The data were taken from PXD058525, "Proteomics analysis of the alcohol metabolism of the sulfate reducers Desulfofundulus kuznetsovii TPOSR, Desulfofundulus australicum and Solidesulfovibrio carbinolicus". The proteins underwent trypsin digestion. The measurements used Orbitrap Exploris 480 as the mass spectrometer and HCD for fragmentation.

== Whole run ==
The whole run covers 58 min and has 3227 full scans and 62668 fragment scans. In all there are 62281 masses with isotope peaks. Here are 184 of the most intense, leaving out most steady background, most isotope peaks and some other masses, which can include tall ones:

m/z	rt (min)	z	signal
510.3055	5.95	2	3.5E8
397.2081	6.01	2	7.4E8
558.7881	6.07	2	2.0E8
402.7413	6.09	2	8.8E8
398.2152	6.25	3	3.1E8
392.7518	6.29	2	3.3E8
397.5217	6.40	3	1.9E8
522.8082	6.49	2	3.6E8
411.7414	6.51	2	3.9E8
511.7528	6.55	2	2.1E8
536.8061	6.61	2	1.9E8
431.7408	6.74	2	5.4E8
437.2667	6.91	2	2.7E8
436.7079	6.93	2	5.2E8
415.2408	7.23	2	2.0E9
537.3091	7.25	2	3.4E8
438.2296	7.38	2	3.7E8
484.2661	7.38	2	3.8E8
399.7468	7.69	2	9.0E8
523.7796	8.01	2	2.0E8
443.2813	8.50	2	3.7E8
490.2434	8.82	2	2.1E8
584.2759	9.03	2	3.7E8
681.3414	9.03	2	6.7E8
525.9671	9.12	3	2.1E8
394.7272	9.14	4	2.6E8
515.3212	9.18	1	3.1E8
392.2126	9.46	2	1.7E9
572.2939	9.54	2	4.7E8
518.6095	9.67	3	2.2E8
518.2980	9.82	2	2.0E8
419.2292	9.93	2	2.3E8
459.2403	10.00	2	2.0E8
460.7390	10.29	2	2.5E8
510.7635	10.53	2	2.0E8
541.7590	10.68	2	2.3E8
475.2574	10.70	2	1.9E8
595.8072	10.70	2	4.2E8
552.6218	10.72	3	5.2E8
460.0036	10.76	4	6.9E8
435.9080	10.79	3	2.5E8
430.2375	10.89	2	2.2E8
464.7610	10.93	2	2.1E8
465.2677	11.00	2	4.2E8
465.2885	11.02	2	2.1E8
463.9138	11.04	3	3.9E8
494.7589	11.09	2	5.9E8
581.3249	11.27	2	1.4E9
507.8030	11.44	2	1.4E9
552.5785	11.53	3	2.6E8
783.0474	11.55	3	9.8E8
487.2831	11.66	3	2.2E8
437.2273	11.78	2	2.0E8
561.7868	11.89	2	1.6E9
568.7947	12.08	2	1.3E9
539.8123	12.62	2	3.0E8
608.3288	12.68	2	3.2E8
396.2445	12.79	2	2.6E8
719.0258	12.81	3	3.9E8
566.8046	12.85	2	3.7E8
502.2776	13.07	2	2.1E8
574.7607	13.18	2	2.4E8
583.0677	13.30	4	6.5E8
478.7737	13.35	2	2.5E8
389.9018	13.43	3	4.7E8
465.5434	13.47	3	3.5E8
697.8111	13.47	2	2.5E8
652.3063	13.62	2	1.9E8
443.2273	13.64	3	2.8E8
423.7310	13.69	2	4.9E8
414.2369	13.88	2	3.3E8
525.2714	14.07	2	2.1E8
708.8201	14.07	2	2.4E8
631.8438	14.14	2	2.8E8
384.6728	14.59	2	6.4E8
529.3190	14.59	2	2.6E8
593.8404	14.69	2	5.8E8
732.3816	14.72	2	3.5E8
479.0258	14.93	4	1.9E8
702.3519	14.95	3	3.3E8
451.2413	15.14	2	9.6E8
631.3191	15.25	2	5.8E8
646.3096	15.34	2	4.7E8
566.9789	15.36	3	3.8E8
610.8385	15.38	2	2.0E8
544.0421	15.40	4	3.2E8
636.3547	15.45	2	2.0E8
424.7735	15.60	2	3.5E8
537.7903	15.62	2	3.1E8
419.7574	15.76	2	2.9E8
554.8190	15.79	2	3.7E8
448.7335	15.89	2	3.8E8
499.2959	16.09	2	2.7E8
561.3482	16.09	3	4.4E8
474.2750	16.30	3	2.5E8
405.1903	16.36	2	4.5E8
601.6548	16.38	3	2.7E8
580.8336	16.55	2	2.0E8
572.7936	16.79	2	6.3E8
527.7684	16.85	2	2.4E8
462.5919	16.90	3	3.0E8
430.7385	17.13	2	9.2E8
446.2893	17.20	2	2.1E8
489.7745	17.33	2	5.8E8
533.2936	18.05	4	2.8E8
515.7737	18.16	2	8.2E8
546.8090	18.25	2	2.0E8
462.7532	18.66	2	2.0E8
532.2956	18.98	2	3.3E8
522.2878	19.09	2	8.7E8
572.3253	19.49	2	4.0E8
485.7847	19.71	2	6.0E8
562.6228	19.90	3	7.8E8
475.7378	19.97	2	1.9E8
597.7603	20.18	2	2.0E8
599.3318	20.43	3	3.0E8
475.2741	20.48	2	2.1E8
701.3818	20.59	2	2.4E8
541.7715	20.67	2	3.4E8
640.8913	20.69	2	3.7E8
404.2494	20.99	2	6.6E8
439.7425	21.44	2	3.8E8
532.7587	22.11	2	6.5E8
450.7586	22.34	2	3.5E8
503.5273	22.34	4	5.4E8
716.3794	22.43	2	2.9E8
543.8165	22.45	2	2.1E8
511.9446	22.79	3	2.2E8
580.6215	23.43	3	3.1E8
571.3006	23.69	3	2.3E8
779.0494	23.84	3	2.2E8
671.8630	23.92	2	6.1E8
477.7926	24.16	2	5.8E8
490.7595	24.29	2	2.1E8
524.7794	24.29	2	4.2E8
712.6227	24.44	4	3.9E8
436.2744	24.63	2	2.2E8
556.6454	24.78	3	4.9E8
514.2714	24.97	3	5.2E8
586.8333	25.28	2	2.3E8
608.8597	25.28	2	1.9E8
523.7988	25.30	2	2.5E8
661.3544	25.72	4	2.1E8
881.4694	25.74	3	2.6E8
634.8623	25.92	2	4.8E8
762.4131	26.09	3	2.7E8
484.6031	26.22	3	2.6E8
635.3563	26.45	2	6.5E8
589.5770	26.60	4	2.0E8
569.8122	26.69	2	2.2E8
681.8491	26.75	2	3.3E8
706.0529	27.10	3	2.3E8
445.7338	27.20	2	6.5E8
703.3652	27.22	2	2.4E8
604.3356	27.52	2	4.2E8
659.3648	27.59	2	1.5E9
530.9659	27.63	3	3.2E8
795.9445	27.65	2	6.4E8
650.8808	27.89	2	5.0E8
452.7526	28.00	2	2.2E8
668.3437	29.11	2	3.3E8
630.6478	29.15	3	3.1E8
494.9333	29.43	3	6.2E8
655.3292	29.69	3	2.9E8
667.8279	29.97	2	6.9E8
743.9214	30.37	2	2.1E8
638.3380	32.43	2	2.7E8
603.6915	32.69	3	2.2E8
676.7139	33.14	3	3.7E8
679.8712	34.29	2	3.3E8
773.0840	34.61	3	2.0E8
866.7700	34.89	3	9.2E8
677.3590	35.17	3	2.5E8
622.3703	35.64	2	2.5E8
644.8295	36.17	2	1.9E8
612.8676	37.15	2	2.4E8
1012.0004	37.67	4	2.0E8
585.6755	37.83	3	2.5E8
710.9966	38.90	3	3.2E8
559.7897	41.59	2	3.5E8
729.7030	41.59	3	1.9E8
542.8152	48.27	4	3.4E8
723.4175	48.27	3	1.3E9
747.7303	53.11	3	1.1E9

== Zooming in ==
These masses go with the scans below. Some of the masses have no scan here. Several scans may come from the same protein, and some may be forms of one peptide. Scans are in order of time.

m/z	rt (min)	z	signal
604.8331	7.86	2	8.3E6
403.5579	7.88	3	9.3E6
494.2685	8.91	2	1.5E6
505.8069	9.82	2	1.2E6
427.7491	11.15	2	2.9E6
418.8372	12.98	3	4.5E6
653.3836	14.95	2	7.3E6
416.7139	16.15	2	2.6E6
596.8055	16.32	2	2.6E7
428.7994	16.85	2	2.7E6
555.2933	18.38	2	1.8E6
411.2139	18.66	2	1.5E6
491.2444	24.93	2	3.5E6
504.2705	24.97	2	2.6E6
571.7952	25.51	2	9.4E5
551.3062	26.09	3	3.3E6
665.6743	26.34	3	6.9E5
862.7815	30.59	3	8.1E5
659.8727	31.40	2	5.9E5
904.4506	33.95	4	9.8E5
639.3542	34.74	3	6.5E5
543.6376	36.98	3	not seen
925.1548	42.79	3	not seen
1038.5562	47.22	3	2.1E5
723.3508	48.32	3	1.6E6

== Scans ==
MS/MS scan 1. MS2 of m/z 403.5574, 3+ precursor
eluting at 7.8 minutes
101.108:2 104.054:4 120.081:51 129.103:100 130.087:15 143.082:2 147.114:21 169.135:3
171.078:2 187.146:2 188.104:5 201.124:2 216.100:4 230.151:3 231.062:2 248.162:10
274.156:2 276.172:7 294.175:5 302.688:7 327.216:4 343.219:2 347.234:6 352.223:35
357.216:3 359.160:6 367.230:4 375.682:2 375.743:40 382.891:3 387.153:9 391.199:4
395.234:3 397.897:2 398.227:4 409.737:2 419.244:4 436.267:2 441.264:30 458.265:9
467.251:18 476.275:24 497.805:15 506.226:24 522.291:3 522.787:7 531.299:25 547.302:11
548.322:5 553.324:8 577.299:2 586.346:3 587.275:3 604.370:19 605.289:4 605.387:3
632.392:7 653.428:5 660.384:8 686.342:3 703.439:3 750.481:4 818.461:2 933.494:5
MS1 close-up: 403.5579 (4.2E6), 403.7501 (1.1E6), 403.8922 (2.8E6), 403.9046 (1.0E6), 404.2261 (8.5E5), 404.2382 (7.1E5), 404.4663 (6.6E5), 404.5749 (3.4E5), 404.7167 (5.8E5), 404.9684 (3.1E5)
Peak labels: 101.11 K immonium; 120.08 F immonium; 129.10 y1-H2O; 130.09 y1-NH3; 147.11 y1; 201.12 VT internal; 230.15 y2-H2O; 231.06 DD internal; 248.16 y2; 276.17 b2; 294.18 y5-NH3²⁺; 302.69 y5²⁺; 343.22 y6-H2O²⁺; 347.23 y3; 352.22 y6²⁺; 357.22 VKE internal; 359.16 KDD internal; 391.20 b3; 409.74 y7²⁺; 458.27 y4-H2O; 467.25 y8²⁺; 476.28 y4; 506.23 b4; 522.29 y9-H2O²⁺; 522.79 y9-NH3²⁺; 531.30 y9²⁺; 604.37 y5; 703.44 y6; 818.46 y7; 933.49 y8
Potential peptides:
1. FKDDVKEVTK - almost certain, 99%
Protein: Translation initiation factor IF-2 (infB, A0A4P6HNW6, Solidesulfovibrio carbinolicus)

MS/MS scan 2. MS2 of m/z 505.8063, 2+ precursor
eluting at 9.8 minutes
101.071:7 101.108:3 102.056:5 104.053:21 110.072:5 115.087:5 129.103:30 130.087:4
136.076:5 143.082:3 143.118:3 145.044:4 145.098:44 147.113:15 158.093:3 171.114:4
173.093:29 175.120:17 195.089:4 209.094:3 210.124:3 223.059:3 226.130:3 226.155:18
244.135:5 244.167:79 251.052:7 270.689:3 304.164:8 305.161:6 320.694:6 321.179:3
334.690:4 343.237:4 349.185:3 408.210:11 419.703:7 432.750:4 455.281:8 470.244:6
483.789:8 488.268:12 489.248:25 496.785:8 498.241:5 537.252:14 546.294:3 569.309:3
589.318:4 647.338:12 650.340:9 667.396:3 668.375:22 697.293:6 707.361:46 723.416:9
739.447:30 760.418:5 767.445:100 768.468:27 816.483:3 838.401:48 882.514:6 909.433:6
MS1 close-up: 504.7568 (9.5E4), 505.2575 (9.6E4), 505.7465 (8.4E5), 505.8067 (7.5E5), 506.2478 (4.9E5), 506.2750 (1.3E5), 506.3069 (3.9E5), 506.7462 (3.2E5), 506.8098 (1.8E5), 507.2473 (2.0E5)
Peak labels: 101.11 K immonium; 129.10 y1-H2O; 130.09 y1-NH3; 147.11 y1; 171.11 a2; 226.16 y2-H2O; 244.17 y2; 334.69 b6²⁺; 343.24 y3; 432.75 b8²⁺; 455.28 y8²⁺; 470.24 b4; 569.31 b5; 668.38 b6; 739.45 a7; 767.45 b7
Potential peptides:
1. TPDRVVVPK - almost certain, 99%
Protein: WbqC family protein (C3Y92_20085, A0A4P6HQJ1, Solidesulfovibrio carbinolicus)
Probably mixed in: TAMGIESSSK/2 at m/z 505.75, with 173.09 b2; 321.18 y3; 408.21 y4; 537.25 y5; 650.34 y6; 707.36 y7; 838.40 y8; 909.43 y9

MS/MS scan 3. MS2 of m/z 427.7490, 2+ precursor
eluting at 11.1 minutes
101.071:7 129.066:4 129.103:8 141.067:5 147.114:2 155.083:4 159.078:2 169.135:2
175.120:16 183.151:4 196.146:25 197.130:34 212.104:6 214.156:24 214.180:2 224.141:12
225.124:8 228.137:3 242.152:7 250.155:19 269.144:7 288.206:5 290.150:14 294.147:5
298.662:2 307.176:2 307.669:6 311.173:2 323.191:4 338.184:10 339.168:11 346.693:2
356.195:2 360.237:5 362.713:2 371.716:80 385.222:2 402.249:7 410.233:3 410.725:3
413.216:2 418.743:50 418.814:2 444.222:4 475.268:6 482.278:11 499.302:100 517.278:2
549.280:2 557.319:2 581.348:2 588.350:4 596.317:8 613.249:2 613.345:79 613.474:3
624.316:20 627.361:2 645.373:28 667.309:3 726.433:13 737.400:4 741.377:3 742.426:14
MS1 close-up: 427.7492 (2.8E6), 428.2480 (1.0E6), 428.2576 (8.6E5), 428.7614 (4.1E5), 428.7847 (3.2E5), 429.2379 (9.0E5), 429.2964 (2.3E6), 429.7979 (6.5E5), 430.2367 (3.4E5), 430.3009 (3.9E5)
Peak labels: 101.07 a1; 175.12 y1; 212.10 NP internal; 214.16 a2; 224.14 b2-H2O; 225.12 b2-NH3; 228.14 LN internal; 242.15 b2; 250.16 y4²⁺; 288.21 y2; 298.66 y5-NH3²⁺; 307.18 y5²⁺; 338.18 b3-H2O; 339.17 b3-NH3; 356.20 b3; 385.22 y3-NH3; 402.25 y3; 418.74 precursor-H2O²⁺; 482.28 y4-NH3; 499.30 y4; 549.28 b5-H2O; 596.32 y5-NH3; 613.35 y5; 726.43 y6
Potential peptides:
1. QLNPNIR - almost certain, 99%
Protein: Potassium channel protein (C3Y92_11390, A0A4P6HNZ6, Solidesulfovibrio carbinolicus)

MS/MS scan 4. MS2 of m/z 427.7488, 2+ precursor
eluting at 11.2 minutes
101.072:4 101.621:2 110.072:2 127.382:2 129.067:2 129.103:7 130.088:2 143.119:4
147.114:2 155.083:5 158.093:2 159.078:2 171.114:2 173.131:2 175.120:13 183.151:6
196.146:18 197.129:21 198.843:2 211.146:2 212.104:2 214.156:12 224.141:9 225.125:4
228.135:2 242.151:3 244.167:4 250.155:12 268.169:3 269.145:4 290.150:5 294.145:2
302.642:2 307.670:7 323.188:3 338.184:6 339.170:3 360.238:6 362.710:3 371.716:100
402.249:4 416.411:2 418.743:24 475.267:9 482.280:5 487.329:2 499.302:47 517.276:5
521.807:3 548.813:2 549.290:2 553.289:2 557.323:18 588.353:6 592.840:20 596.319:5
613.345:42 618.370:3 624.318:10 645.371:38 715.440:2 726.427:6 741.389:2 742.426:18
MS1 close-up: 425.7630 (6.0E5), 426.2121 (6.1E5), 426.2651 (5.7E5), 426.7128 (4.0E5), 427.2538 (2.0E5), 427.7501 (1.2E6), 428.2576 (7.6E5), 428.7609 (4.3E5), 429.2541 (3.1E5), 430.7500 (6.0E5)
Same precursor as scan 3 and at about the same time. Recurring here: scan 3's b2, y1, y3, y4, y4²⁺, y5 and y6.
Peak labels: 101.07 a1; 158.09 y1-NH3; 175.12 y1; 214.16 a2; 224.14 b2-H2O; 225.13 b2-NH3; 242.15 b2; 250.16 y4²⁺; 338.18 b3-H2O; 339.17 b3-NH3; 402.25 y3; 418.74 precursor-H2O²⁺; 482.28 y4-NH3; 499.30 y4; 596.32 y5-NH3; 613.35 y5; 726.43 y6
Potential peptides:
1. QLNPNIR - almost certain, 99%
Protein: Potassium channel protein (C3Y92_11390, A0A4P6HNZ6, Solidesulfovibrio carbinolicus)

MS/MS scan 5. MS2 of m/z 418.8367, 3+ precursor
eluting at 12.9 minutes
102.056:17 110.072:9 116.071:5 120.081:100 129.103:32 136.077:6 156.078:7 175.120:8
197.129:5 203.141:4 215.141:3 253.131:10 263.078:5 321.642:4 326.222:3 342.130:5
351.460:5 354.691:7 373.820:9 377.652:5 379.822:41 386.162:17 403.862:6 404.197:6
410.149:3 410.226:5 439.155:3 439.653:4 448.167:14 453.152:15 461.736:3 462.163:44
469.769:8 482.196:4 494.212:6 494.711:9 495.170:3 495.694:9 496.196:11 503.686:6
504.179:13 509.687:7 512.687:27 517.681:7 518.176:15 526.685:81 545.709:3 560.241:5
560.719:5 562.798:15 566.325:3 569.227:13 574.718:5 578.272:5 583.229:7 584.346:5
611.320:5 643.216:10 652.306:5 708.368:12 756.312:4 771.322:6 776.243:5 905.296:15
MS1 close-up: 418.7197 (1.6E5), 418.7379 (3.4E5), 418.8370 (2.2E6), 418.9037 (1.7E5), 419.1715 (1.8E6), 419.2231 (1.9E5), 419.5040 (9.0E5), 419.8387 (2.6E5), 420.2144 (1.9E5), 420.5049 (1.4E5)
Peak labels: none
Potential peptides: none found

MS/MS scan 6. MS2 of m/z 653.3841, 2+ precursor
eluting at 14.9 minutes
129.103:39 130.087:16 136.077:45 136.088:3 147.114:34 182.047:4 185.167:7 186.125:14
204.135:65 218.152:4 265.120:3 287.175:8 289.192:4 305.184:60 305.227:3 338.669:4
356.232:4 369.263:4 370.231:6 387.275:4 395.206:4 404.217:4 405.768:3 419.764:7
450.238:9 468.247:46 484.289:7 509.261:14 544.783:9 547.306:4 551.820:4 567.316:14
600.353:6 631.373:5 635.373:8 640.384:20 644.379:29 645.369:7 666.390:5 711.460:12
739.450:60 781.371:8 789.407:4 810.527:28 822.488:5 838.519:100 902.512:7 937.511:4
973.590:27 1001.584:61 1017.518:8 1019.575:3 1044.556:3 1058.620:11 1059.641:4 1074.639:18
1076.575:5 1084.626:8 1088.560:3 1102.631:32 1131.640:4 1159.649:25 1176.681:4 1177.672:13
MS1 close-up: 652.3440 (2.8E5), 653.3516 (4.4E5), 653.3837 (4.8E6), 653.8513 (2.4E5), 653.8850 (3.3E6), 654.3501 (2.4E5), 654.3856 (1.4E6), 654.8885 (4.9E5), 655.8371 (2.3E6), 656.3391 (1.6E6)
Peak labels: 129.10 y1-H2O; 130.09 y1-NH3; 136.08 Y immonium; 147.11 y1; 185.17 a2; 186.13 y2-H2O; 204.14 y2; 265.12 YT internal; 287.18 y3-H2O; 305.18 y3; 369.26 b3; 370.23 b7²⁺; 419.76 b8²⁺; 450.24 y4-H2O; 468.25 y4; 484.29 b4; 547.31 y10²⁺; 551.82 b10²⁺; 567.32 y5; 640.38 b6; 644.38 precursor-H2O²⁺; 666.39 y6; 711.46 a7; 739.45 b7; 810.53 a8; 838.52 b8; 937.51 y9; 973.59 a9; 1001.58 b9; 1074.64 a10; 1076.58 y10-NH3; 1084.63 b10-H2O; 1102.63 b10; 1159.65 b11
Potential peptides:
1. LVRDGVVVYTGK - almost certain, 99%
Protein: Translation initiation factor IF-2 (infB, A0A4P6HNW6, Solidesulfovibrio carbinolicus)

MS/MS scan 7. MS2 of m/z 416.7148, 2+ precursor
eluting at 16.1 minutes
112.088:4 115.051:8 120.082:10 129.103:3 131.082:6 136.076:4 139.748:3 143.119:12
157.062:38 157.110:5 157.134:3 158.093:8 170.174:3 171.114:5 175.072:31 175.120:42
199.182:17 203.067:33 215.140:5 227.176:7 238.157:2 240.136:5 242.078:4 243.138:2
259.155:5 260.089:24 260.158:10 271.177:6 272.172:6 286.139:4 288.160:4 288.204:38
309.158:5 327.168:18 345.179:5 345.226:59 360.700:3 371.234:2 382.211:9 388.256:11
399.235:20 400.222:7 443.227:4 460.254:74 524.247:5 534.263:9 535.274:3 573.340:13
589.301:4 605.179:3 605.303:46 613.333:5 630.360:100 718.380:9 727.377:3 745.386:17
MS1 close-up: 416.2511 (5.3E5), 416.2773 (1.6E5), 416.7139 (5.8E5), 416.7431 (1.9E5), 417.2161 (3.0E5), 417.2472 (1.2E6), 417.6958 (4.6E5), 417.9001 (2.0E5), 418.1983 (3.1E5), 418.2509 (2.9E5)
Peak labels: 112.09 R-NH3 immonium; 143.12 GL-CO internal; 157.11 y1-H2O; 158.09 y1-NH3; 171.11 GL internal; 175.07 a2; 175.12 y1; 203.07 b2; 242.08 b3-H2O; 260.09 b3; 271.18 y2-NH3; 286.14 DGL internal; 288.20 y2; 345.23 y3; 443.23 y4-NH3; 460.25 y4; 573.34 y5; 613.33 y6-NH3; 630.36 y6; 727.38 y7-H2O; 745.39 y7
Potential peptides:
1. SDGLDGLR - almost certain, 99%
Protein: Potassium channel protein (C3Y92_11390, A0A4P6HNZ6, Solidesulfovibrio carbinolicus)

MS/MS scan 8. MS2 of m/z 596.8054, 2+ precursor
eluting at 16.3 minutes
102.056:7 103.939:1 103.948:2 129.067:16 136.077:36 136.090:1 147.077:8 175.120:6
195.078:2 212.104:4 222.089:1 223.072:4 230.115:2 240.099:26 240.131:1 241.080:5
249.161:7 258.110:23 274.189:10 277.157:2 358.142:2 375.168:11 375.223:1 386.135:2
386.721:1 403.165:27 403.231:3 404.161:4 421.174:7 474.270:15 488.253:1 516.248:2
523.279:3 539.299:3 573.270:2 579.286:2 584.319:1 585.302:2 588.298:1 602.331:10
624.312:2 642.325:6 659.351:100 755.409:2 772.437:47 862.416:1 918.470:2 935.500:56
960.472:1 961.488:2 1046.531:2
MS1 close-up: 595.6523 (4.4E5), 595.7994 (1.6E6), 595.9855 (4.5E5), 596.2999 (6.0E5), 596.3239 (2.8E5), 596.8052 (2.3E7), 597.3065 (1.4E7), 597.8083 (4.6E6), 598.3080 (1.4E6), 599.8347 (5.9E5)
Peak labels: 102.06 a1; 136.08 Y immonium; 175.12 y1; 230.12 a2; 240.10 b2-H2O; 241.08 b2-NH3; 249.16 YL-CO internal; 258.11 b2; 274.19 y2; 277.16 YL internal; 386.72 y7²⁺; 403.17 b3-H2O; 403.23 y3; 421.17 b3; 474.27 y4; 516.25 b4-H2O; 523.28 y9-H2O²⁺; 573.27 b5-H2O; 584.32 y5-H2O; 585.30 y5-NH3; 602.33 y5; 642.33 y6-NH3; 659.35 y6; 755.41 y7-NH3; 772.44 y7; 918.47 y8-NH3; 935.50 y8; 1046.53 y9-NH3
Potential peptides:
1. EQYLGQAEVR - almost certain, 99%
Protein: Translation initiation factor IF-2 (infB, A0A4P6HNW6, Solidesulfovibrio carbinolicus)

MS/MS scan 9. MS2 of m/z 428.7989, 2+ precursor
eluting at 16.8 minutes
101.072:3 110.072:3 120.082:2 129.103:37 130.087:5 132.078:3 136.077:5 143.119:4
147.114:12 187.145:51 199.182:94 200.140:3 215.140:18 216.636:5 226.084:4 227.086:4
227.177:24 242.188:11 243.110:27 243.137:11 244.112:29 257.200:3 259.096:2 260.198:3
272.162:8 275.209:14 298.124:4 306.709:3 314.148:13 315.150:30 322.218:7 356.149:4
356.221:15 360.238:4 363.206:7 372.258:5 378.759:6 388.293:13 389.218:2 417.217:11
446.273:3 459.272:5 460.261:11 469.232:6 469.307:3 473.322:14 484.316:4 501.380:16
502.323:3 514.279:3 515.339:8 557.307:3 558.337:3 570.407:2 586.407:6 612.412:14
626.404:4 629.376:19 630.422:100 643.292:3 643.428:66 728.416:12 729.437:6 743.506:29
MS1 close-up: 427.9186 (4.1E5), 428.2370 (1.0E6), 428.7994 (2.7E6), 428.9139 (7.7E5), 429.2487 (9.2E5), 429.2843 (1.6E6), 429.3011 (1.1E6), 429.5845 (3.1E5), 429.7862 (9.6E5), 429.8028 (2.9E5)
Peak labels: 129.10 y1-H2O; 130.09 y1-NH3; 147.11 y1; 199.18 a2; 215.14 IE-CO internal; 227.18 b2; 242.19 LK internal; 243.14 IE internal; 257.20 y2-H2O; 275.21 y2; 306.71 y5-H2O²⁺; 356.22 b3; 372.26 y6²⁺; 388.29 y3; 469.31 b4; 484.32 EILK internal; 501.38 y4; 612.41 y5-H2O; 630.42 y5; 743.51 y6
Potential peptides:
1. LIEILKK - highly likely, 95%
Protein: WbqC family protein (C3Y92_20085, A0A4P6HQJ1, Solidesulfovibrio carbinolicus)

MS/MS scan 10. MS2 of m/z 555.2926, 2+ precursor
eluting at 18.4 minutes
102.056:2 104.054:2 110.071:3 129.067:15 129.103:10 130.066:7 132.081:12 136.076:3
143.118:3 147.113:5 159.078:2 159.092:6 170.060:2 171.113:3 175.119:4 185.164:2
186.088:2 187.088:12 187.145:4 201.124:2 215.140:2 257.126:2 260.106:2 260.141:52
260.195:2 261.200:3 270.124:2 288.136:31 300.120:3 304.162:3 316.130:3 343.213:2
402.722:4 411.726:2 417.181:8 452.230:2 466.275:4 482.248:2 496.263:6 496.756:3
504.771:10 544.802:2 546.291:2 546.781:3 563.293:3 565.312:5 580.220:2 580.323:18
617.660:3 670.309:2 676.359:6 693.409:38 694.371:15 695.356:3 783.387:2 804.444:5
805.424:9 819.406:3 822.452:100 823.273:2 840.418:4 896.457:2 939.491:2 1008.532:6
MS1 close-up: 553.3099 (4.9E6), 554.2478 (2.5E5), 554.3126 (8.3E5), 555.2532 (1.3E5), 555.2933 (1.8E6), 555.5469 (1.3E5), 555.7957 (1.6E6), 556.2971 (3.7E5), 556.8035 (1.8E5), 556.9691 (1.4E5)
Peak labels: 102.06 E immonium; 129.10 y1-H2O; 136.08 Y immonium; 147.11 y1; 159.09 W immonium; 260.14 a2; 270.12 b2-H2O; 288.14 b2; 316.13 WE internal; 402.72 y6-H2O²⁺; 411.73 y6²⁺; 417.18 b3; 466.28 y3; 504.77 y7²⁺; 546.29 precursor-H2O²⁺; 546.78 precursor-NH3²⁺; 563.29 y4-NH3; 580.32 y4; 693.41 y5; 804.44 y6-H2O; 805.42 y6-NH3; 822.45 y6; 1008.53 y7
Potential peptides:
1. TWELNYRK - almost certain, 99%
Protein: WbqC family protein (C3Y92_20085, A0A4P6HQJ1, Solidesulfovibrio carbinolicus)

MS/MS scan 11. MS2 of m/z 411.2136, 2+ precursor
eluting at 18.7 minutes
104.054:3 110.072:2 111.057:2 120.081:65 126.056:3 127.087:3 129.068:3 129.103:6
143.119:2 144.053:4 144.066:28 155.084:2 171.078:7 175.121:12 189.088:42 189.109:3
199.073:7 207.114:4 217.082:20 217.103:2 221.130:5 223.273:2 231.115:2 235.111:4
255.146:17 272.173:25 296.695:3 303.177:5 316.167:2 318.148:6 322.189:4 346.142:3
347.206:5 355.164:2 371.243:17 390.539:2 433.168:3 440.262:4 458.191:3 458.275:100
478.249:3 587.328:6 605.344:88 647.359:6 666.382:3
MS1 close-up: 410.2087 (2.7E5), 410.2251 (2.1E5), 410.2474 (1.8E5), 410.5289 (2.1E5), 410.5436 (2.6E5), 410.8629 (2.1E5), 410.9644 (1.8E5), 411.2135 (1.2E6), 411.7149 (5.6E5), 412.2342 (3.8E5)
Peak labels: 120.08 F immonium; 175.12 y1; 189.09 a2; 199.07 b2-H2O; 207.11 FS-CO internal; 217.08 b2; 221.13 y4-NH3²⁺; 235.11 FS internal; 255.15 y2-NH3; 272.17 y2; 303.18 y5²⁺; 346.14 b3-H2O; 371.24 y3; 433.17 b4-H2O; 440.26 y4-H2O; 458.28 y4; 587.33 y5-H2O; 605.34 y5
Potential peptides:
1. DTFSVPR - almost certain, 99%
Protein: Translation initiation factor IF-2 (infB, A0A4P6HNW6, Solidesulfovibrio carbinolicus)

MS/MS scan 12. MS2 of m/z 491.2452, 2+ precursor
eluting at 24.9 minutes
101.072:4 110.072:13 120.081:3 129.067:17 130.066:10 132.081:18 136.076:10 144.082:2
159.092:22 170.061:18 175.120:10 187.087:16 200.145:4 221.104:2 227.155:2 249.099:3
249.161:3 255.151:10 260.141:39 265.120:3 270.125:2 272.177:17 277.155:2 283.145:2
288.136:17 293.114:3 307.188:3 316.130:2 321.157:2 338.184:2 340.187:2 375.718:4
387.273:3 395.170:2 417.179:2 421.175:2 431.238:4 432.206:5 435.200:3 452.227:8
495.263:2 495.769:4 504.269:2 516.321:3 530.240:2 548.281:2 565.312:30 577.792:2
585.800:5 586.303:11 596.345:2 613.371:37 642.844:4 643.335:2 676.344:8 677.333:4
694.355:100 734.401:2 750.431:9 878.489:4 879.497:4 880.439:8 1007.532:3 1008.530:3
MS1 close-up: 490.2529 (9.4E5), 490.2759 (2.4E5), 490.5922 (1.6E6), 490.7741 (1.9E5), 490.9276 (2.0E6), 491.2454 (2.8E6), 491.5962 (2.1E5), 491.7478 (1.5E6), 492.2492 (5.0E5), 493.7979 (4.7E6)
Against scan 10, the neutral mass is about 128.09 Da lighter. The peaks in common include that scan's b2 and b3. Shifted by that mass: that scan's y3 to 338.18 (y2 here), y4 to 452.23 (y3 here), y5 to 565.31 (y4 here), y6 to 694.36 (y5 here), y7 to 880.44 (y6 here).
Peak labels: 136.08 Y immonium; 159.09 W immonium; 175.12 y1; 260.14 a2; 270.13 b2-H2O; 288.14 b2; 316.13 WE internal; 321.16 y2-NH3; 338.18 y2; 417.18 b3; 432.21 y6-NH3²⁺; 435.20 y3-NH3; 452.23 y3; 548.28 y4-NH3; 565.31 y4; 676.34 y5-H2O; 677.33 y5-NH3; 694.36 y5; 880.44 y6
Potential peptides:
1. TWELNYR - almost certain, 99%
Protein: WbqC family protein (C3Y92_20085, A0A4P6HQJ1, Solidesulfovibrio carbinolicus)

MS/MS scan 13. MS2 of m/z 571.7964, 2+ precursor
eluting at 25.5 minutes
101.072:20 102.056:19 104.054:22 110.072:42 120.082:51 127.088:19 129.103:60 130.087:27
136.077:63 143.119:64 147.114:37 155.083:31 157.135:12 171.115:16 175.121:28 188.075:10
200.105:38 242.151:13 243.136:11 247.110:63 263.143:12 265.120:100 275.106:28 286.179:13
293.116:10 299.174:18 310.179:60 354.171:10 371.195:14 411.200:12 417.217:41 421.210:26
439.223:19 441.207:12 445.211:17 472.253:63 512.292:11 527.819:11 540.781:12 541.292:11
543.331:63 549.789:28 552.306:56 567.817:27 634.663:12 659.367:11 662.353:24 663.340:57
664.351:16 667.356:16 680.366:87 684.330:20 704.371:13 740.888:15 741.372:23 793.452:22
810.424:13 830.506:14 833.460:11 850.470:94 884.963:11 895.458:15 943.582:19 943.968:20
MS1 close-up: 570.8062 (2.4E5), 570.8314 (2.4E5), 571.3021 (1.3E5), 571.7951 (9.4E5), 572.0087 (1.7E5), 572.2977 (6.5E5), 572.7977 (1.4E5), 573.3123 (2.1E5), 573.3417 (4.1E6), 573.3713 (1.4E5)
Peak labels: 101.07 Q immonium; 102.06 a1; 129.10 y1-H2O; 130.09 y1-NH3; 136.08 Y immonium; 143.12 GI-CO internal; 147.11 y1; 171.12 GI internal; 242.15 IQ internal; 243.14 LE internal; 265.12 a2; 275.11 b2-H2O; 293.12 b2; 299.17 GIQ internal; 310.18 y2; 371.20 QLE internal; 421.21 y3-H2O; 439.22 y3; 445.21 b4-H2O; 552.31 y4; 662.35 y5-H2O; 663.34 y5-NH3; 680.37 y5; 704.37 b6; 793.45 y6; 850.47 y7
Potential peptides:
1. EYGIQLEYK - almost certain, 99%
Protein: WbqC family protein (C3Y92_20085, A0A4P6HQJ1, Solidesulfovibrio carbinolicus)

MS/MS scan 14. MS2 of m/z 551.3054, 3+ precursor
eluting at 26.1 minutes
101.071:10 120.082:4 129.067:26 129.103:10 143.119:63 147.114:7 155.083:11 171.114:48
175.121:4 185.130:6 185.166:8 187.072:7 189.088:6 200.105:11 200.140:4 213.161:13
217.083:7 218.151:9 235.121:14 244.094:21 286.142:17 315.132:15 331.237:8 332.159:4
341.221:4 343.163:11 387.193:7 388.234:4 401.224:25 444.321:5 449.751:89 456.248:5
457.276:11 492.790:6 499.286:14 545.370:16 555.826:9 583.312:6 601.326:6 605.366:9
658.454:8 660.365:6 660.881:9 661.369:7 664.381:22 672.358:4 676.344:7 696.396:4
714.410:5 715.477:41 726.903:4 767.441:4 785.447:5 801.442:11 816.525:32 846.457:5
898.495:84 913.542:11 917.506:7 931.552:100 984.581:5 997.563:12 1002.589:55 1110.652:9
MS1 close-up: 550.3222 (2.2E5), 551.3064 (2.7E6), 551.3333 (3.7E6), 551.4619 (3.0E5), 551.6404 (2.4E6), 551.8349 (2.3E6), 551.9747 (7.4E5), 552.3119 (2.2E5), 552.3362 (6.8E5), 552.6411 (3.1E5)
Peak labels: 101.07 a2; 129.07 b2; 175.12 y1; 200.11 b3; 244.09 GAD internal; 315.13 b4; 341.22 QVL internal; 343.16 DQV internal; 388.23 y4; 401.22 y7²⁺; 449.75 y8²⁺; 456.25 DQVL internal; 499.29 y9²⁺; 555.83 y10²⁺; 605.37 y11²⁺; 660.88 y12-NH3²⁺; 664.38 y6; 726.90 y13²⁺; 801.44 y7; 898.50 y8; 997.56 y9; 1110.65 y10
Potential peptides:
1. AGADQVLVPHLYGGVR - almost certain, 99%
Protein: Potassium channel protein (C3Y92_11390, A0A4P6HNZ6, Solidesulfovibrio carbinolicus)
Probably mixed in: VADTGLTLLAK/2 at m/z 551.33, with 147.11 y1; 171.11 b2; 218.15 y2; 286.14 b3; 331.24 y3; 387.19 b4; 444.32 y4; 545.37 y5; 658.45 y6; 715.48 y7; 816.53 y8; 931.55 y9; 1002.59 y10

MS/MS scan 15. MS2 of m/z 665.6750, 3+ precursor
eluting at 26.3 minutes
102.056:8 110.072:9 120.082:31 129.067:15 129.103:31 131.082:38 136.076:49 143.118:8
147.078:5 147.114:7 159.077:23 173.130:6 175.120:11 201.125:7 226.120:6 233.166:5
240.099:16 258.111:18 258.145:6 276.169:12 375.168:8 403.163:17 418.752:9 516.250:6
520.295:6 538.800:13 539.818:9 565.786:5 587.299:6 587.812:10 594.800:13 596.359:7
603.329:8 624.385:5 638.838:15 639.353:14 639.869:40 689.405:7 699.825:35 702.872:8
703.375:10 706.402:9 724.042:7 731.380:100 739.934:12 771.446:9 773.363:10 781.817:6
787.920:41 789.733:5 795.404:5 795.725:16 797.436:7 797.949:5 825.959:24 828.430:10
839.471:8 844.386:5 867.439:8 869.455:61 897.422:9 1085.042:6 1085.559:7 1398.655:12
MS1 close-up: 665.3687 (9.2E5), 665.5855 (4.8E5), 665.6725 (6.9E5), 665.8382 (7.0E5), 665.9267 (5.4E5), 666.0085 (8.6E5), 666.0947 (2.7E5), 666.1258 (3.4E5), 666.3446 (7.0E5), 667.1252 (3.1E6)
Against scan 8, the neutral mass is about 802.41 Da heavier. Recurring here: that scan's b2 and y1. Shifted by that mass, divided by the ion's charge: that scan's y7²⁺ to 787.92 (y14²⁺ here).
Peak labels: 102.06 a1; 120.08 F immonium; 136.08 Y immonium; 175.12 y1; 240.10 b2-H2O; 258.11 b2; 403.16 b3-H2O; 516.25 b4-H2O; 538.80 y9²⁺; 594.80 y10-NH3²⁺; 603.33 y10²⁺; 638.84 y11²⁺; 702.87 y12²⁺; 703.38 y12²⁺+i; 706.40 y6; 731.38 y13²⁺; 773.36 b7-NH3; 787.92 y14²⁺; 869.46 y15²⁺
Potential peptides:
1. EQYLGQAEVRDTFSVPR - almost certain, 99%
Protein: Translation initiation factor IF-2 (infB, A0A4P6HNW6, Solidesulfovibrio carbinolicus)

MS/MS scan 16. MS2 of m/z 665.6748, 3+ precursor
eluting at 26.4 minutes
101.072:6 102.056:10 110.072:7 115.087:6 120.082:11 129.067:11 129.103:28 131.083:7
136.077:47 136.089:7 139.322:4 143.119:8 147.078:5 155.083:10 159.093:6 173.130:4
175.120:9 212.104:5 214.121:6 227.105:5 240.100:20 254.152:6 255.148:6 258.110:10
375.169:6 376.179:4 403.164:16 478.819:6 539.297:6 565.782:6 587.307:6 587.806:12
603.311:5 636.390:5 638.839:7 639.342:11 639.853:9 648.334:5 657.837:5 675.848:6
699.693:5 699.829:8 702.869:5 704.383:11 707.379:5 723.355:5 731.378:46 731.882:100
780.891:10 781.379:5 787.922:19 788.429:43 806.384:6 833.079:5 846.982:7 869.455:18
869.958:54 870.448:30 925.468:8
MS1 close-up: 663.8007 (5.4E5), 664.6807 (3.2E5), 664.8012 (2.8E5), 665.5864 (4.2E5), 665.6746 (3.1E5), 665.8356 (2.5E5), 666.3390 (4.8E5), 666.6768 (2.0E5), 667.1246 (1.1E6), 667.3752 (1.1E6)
Same precursor as scan 15 and at about the same time. Shared peaks include that scan's b2, y1, y11²⁺, y12²⁺, y13²⁺, y14²⁺ and y15²⁺.
Peak labels: 101.07 Q immonium; 102.06 a1; 120.08 F immonium; 136.08 Y immonium; 175.12 y1; 240.10 b2-H2O; 255.15 y2-NH3; 258.11 b2; 403.16 b3-H2O; 638.84 y11²⁺; 639.34 y11²⁺+i; 702.87 y12²⁺; 731.38 y13²⁺; 787.92 y14²⁺; 869.46 y15²⁺
Potential peptides:
1. EQYLGQAEVRDTFSVPR - almost certain, 99%
Protein: Translation initiation factor IF-2 (infB, A0A4P6HNW6, Solidesulfovibrio carbinolicus)

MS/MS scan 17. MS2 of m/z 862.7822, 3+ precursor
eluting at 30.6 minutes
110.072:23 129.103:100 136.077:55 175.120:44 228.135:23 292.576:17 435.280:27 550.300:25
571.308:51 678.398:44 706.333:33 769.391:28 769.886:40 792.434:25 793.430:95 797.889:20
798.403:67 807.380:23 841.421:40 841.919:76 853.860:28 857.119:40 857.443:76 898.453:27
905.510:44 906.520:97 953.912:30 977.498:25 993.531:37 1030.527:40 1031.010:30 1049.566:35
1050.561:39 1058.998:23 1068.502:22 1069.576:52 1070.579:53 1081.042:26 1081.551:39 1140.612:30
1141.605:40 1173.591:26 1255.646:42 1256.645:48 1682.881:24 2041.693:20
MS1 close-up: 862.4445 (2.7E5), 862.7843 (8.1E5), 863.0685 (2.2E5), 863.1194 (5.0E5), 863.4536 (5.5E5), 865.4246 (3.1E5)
Peak labels: 136.08 Y immonium; 175.12 y1; 228.14 LN internal; 435.28 y3; 550.30 y4; 678.40 y5; 769.39 y13²⁺; 792.43 b7; 793.43 y6; 797.89 y14²⁺; 841.42 y15²⁺; 841.92 y15²⁺+i; 857.12 precursor-NH3³⁺; 905.51 b8; 906.52 y7; 1049.57 b10; 1050.56 b10+i; 1069.58 y8; 1070.58 y8+i; 1140.61 y9; 1255.65 y10; 1256.65 y10+i
Potential peptides:
1. KLNATTYLSGPNADAYLDKDLFR - almost certain, 99%
Protein: WbqC family protein (C3Y92_20085, A0A4P6HQJ1, Solidesulfovibrio carbinolicus)

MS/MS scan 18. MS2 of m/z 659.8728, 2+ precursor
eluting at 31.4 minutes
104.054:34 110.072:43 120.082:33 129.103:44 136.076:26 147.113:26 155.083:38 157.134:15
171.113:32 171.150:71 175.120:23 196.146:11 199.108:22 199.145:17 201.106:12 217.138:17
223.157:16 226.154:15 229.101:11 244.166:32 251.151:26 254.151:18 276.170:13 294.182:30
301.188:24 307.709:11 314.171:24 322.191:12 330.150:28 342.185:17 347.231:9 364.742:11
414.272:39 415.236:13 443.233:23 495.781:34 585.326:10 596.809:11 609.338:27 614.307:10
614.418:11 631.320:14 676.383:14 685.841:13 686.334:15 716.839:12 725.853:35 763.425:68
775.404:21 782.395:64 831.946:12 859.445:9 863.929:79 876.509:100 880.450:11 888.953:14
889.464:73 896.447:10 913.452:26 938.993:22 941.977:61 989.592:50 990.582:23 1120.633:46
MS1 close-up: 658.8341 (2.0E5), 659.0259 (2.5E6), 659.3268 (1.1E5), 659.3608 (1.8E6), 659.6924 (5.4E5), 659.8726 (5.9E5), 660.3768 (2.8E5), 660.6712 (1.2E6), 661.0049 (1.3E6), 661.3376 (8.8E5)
Peak labels: 104.05 M immonium; 129.10 y1-H2O; 147.11 y1; 171.11 a2; 199.11 b2; 330.15 b3; 342.19 PMI internal; 347.23 y3; 415.24 a4; 443.23 b4; 763.43 y7; 876.51 y8; 989.59 y9; 1120.63 y10
Potential peptides:
1. TPMILSSELSLK - almost certain, 99%
Protein: WbqC family protein (C3Y92_20085, A0A4P6HQJ1, Solidesulfovibrio carbinolicus)

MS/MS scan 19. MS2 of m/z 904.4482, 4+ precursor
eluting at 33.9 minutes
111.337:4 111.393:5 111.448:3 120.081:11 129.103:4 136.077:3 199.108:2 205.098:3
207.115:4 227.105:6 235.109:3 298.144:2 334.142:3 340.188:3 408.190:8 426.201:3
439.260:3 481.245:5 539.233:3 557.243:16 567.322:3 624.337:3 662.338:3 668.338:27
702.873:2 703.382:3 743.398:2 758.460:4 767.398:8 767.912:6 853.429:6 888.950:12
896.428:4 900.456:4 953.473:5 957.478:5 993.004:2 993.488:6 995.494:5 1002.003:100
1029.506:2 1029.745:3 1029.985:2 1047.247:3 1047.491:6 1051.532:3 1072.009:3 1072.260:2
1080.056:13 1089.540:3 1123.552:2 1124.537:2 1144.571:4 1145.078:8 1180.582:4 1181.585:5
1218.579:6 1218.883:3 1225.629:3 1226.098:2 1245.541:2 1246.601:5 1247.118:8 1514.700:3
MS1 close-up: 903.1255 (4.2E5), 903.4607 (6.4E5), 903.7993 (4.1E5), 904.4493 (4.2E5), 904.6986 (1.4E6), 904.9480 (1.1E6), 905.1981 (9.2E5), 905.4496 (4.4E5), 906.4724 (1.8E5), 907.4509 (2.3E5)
Peak labels: 120.08 F immonium; 199.11 PE-CO internal; 205.10 GF internal; 227.11 PE internal; 298.14 PEA internal; 334.14 GFE internal; 340.19 PIE internal; 408.19 b5-H2O; 426.20 b5; 439.26 PIEV internal; 539.23 b6-H2O; 557.24 b6; 624.34 PIEVQG internal; 668.34 y18³⁺; 702.87 y12²⁺; 758.46 y6; 767.40 y13²⁺; 853.43 y15²⁺; 888.95 y16²⁺; 896.43 b9; 953.47 y17²⁺; 993.00 y18-H2O²⁺; 993.49 y18-NH3²⁺; 995.49 b10; 1002.00 y18²⁺; 1051.53 y19²⁺; 1080.06 y20²⁺; 1123.55 b11; 1144.57 y21²⁺; 1145.08 y21²⁺+i; 1180.58 b12; 1181.59 b12+i; 1246.60 y23²⁺
Potential peptides:
1. EAGPAMPIEVQGFEGVPEAGDEFVGVEDEKVARR - highly likely, 90%
Protein: Translation initiation factor IF-2 (infB, A0A4P6HNW6, Solidesulfovibrio carbinolicus)

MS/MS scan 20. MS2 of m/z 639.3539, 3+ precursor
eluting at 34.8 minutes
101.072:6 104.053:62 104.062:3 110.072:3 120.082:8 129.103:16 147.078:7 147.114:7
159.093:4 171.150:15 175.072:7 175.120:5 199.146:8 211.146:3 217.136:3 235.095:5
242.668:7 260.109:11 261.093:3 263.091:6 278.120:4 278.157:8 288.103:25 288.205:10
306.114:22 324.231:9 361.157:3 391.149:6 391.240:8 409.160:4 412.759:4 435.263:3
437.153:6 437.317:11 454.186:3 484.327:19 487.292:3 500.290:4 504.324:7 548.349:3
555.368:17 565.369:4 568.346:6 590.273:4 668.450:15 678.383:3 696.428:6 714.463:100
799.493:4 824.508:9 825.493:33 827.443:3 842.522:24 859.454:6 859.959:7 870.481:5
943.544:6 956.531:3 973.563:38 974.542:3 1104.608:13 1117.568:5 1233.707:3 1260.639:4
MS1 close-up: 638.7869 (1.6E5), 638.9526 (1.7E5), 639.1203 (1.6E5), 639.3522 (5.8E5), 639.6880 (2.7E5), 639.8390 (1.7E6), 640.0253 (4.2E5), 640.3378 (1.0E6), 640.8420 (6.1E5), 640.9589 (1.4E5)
Peak labels: 104.05 M immonium; 171.15 a2; 175.12 y1; 199.15 b2; 242.67 y4²⁺; 288.21 y2; 484.33 y4; 555.37 y5; 668.45 y6; 799.49 y7; 859.45 y16²⁺; 859.96 y16²⁺+i; 943.54 y9; 1117.57 b11; 1260.64 y12
Potential peptides:
1. VVSEIKDAMSGMLAPVIR - almost certain, 99%
Protein: Translation initiation factor IF-2 (infB, A0A4P6HNW6, Solidesulfovibrio carbinolicus)
Probably mixed in: SSMMQPLLLMK/2 at m/z 639.84, with 147.11 y1; 175.07 b2; 278.16 y2; 306.11 b3; 391.24 y3; 437.15 b4; 504.32 y4; 714.46 y6; 842.52 y7; 973.56 y8; 1104.61 y9

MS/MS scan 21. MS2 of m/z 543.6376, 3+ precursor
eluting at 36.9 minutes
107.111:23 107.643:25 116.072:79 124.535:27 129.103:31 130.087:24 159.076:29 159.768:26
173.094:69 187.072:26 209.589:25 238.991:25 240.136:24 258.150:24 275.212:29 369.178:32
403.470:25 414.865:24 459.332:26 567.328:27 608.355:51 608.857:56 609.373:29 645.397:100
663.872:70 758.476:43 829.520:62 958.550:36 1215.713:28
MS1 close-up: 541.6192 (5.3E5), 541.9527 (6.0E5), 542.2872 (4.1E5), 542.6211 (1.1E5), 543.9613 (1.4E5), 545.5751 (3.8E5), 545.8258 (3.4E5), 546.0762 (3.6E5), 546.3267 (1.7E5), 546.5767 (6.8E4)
Peak labels: 129.10 y1-H2O; 130.09 y1-NH3; 159.08 a2; 187.07 b2; 258.15 a3; 275.21 y2; 459.33 y4; 608.36 y12²⁺; 608.86 y12²⁺+i; 645.40 y6; 663.87 y13-NH3²⁺; 758.48 y7; 829.52 y8; 958.55 y9; 1215.71 y12
Potential peptides:
1. ADVQGSLEAIADALKK - almost certain, 99%
Protein: Translation initiation factor IF-2 (infB, A0A4P6HNW6, Solidesulfovibrio carbinolicus)

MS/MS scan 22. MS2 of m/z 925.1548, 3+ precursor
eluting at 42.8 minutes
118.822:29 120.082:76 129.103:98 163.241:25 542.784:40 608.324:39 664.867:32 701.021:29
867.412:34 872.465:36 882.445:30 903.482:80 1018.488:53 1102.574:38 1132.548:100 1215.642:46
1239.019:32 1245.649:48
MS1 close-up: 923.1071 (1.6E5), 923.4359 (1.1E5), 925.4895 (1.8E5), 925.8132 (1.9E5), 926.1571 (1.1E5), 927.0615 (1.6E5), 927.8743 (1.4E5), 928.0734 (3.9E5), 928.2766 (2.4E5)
Peak labels: 120.08 F immonium; 129.10 y1-H2O; 542.78 b10-H2O²⁺; 608.32 b11²⁺; 664.87 b12²⁺; 872.47 b8; 903.48 y8; 1132.55 y10; 1215.64 b11; 1245.65 y11
Potential peptides:
1. KSPNFNIATELLAEINDPEQTTISK - highly likely, 90%
Protein: WbqC family protein (C3Y92_20085, A0A4P6HQJ1, Solidesulfovibrio carbinolicus)

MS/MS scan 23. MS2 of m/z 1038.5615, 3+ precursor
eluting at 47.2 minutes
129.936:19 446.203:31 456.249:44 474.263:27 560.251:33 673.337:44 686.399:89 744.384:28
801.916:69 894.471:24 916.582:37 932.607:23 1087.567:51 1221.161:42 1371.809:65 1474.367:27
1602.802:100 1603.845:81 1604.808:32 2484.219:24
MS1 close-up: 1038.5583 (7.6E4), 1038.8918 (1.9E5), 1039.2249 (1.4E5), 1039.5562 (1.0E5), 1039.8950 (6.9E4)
Peak labels: 446.20 b4; 560.25 b5; 673.34 b6; 686.40 y12²⁺; 744.38 b7; 916.58 y8; 1087.57 b10; 1221.16 y22²⁺; 1371.81 y12
Potential peptides:
1. SPNFNIATELLAEINDPEQTTISKLNIK - about even, 60%
Protein: WbqC family protein (C3Y92_20085, A0A4P6HQJ1, Solidesulfovibrio carbinolicus), if the peptide is right

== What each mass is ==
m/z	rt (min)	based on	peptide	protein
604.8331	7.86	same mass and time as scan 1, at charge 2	FKDDVKEVTK	infB
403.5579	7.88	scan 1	FKDDVKEVTK	infB
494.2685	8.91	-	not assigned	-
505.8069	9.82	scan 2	TPDRVVVPK	WbqC family protein (A0A4P6HQJ1)
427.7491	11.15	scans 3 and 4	QLNPNIR	Potassium channel protein (A0A4P6HNZ6)
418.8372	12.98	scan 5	not assigned	-
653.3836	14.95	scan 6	LVRDGVVVYTGK	infB
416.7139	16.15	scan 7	SDGLDGLR	Potassium channel protein (A0A4P6HNZ6)
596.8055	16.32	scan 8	EQYLGQAEVR	infB
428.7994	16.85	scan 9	LIEILKK	WbqC family protein (A0A4P6HQJ1)
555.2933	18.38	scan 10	TWELNYRK	WbqC family protein (A0A4P6HQJ1)
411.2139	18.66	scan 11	DTFSVPR	infB
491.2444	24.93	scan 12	TWELNYR	WbqC family protein (A0A4P6HQJ1)
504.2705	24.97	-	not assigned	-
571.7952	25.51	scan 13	EYGIQLEYK	WbqC family protein (A0A4P6HQJ1)
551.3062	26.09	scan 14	AGADQVLVPHLYGGVR	Potassium channel protein (A0A4P6HNZ6)
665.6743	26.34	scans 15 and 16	EQYLGQAEVRDTFSVPR	infB
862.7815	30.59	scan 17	KLNATTYLSGPNADAYLDKDLFR	WbqC family protein (A0A4P6HQJ1)
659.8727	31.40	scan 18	TPMILSSELSLK	WbqC family protein (A0A4P6HQJ1)
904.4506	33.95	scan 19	EAGPAMPIEVQGFEGVPEAGDEFVGVEDEKVARR	infB
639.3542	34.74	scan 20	VVSEIKDAMSGMLAPVIR	infB
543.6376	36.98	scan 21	ADVQGSLEAIADALKK	infB
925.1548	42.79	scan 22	KSPNFNIATELLAEINDPEQTTISK	WbqC family protein (A0A4P6HQJ1)
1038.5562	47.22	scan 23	SPNFNIATELLAEINDPEQTTISKLNIK (uncertain)	WbqC family protein (A0A4P6HQJ1), if the peptide is right
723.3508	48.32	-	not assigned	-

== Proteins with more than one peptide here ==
- Scans 1, 6, 8, 11, 15, 16, 19, 20 and 21: 8 peptides of Translation initiation factor IF-2 (infB, A0A4P6HNW6, Solidesulfovibrio carbinolicus). These scans cover residues 698-731, 774-789, 853-887, 909-920 and 927-936 of its 968 residues.
- Scans 2, 9, 10, 12, 13, 17, 18 and 22: 8 peptides of WbqC family protein (C3Y92_20085, A0A4P6HQJ1, Solidesulfovibrio carbinolicus). These scans cover residues 86-117, 134-145, 152-189 and 228-236 of its 236 residues. Scan 23 may belong here too.
- Scans 3, 4, 7 and 14: 3 peptides of Potassium channel protein (C3Y92_11390, A0A4P6HNZ6, Solidesulfovibrio carbinolicus). These scans cover residues 213-219, 236-251 and 339-346 of its 349 residues.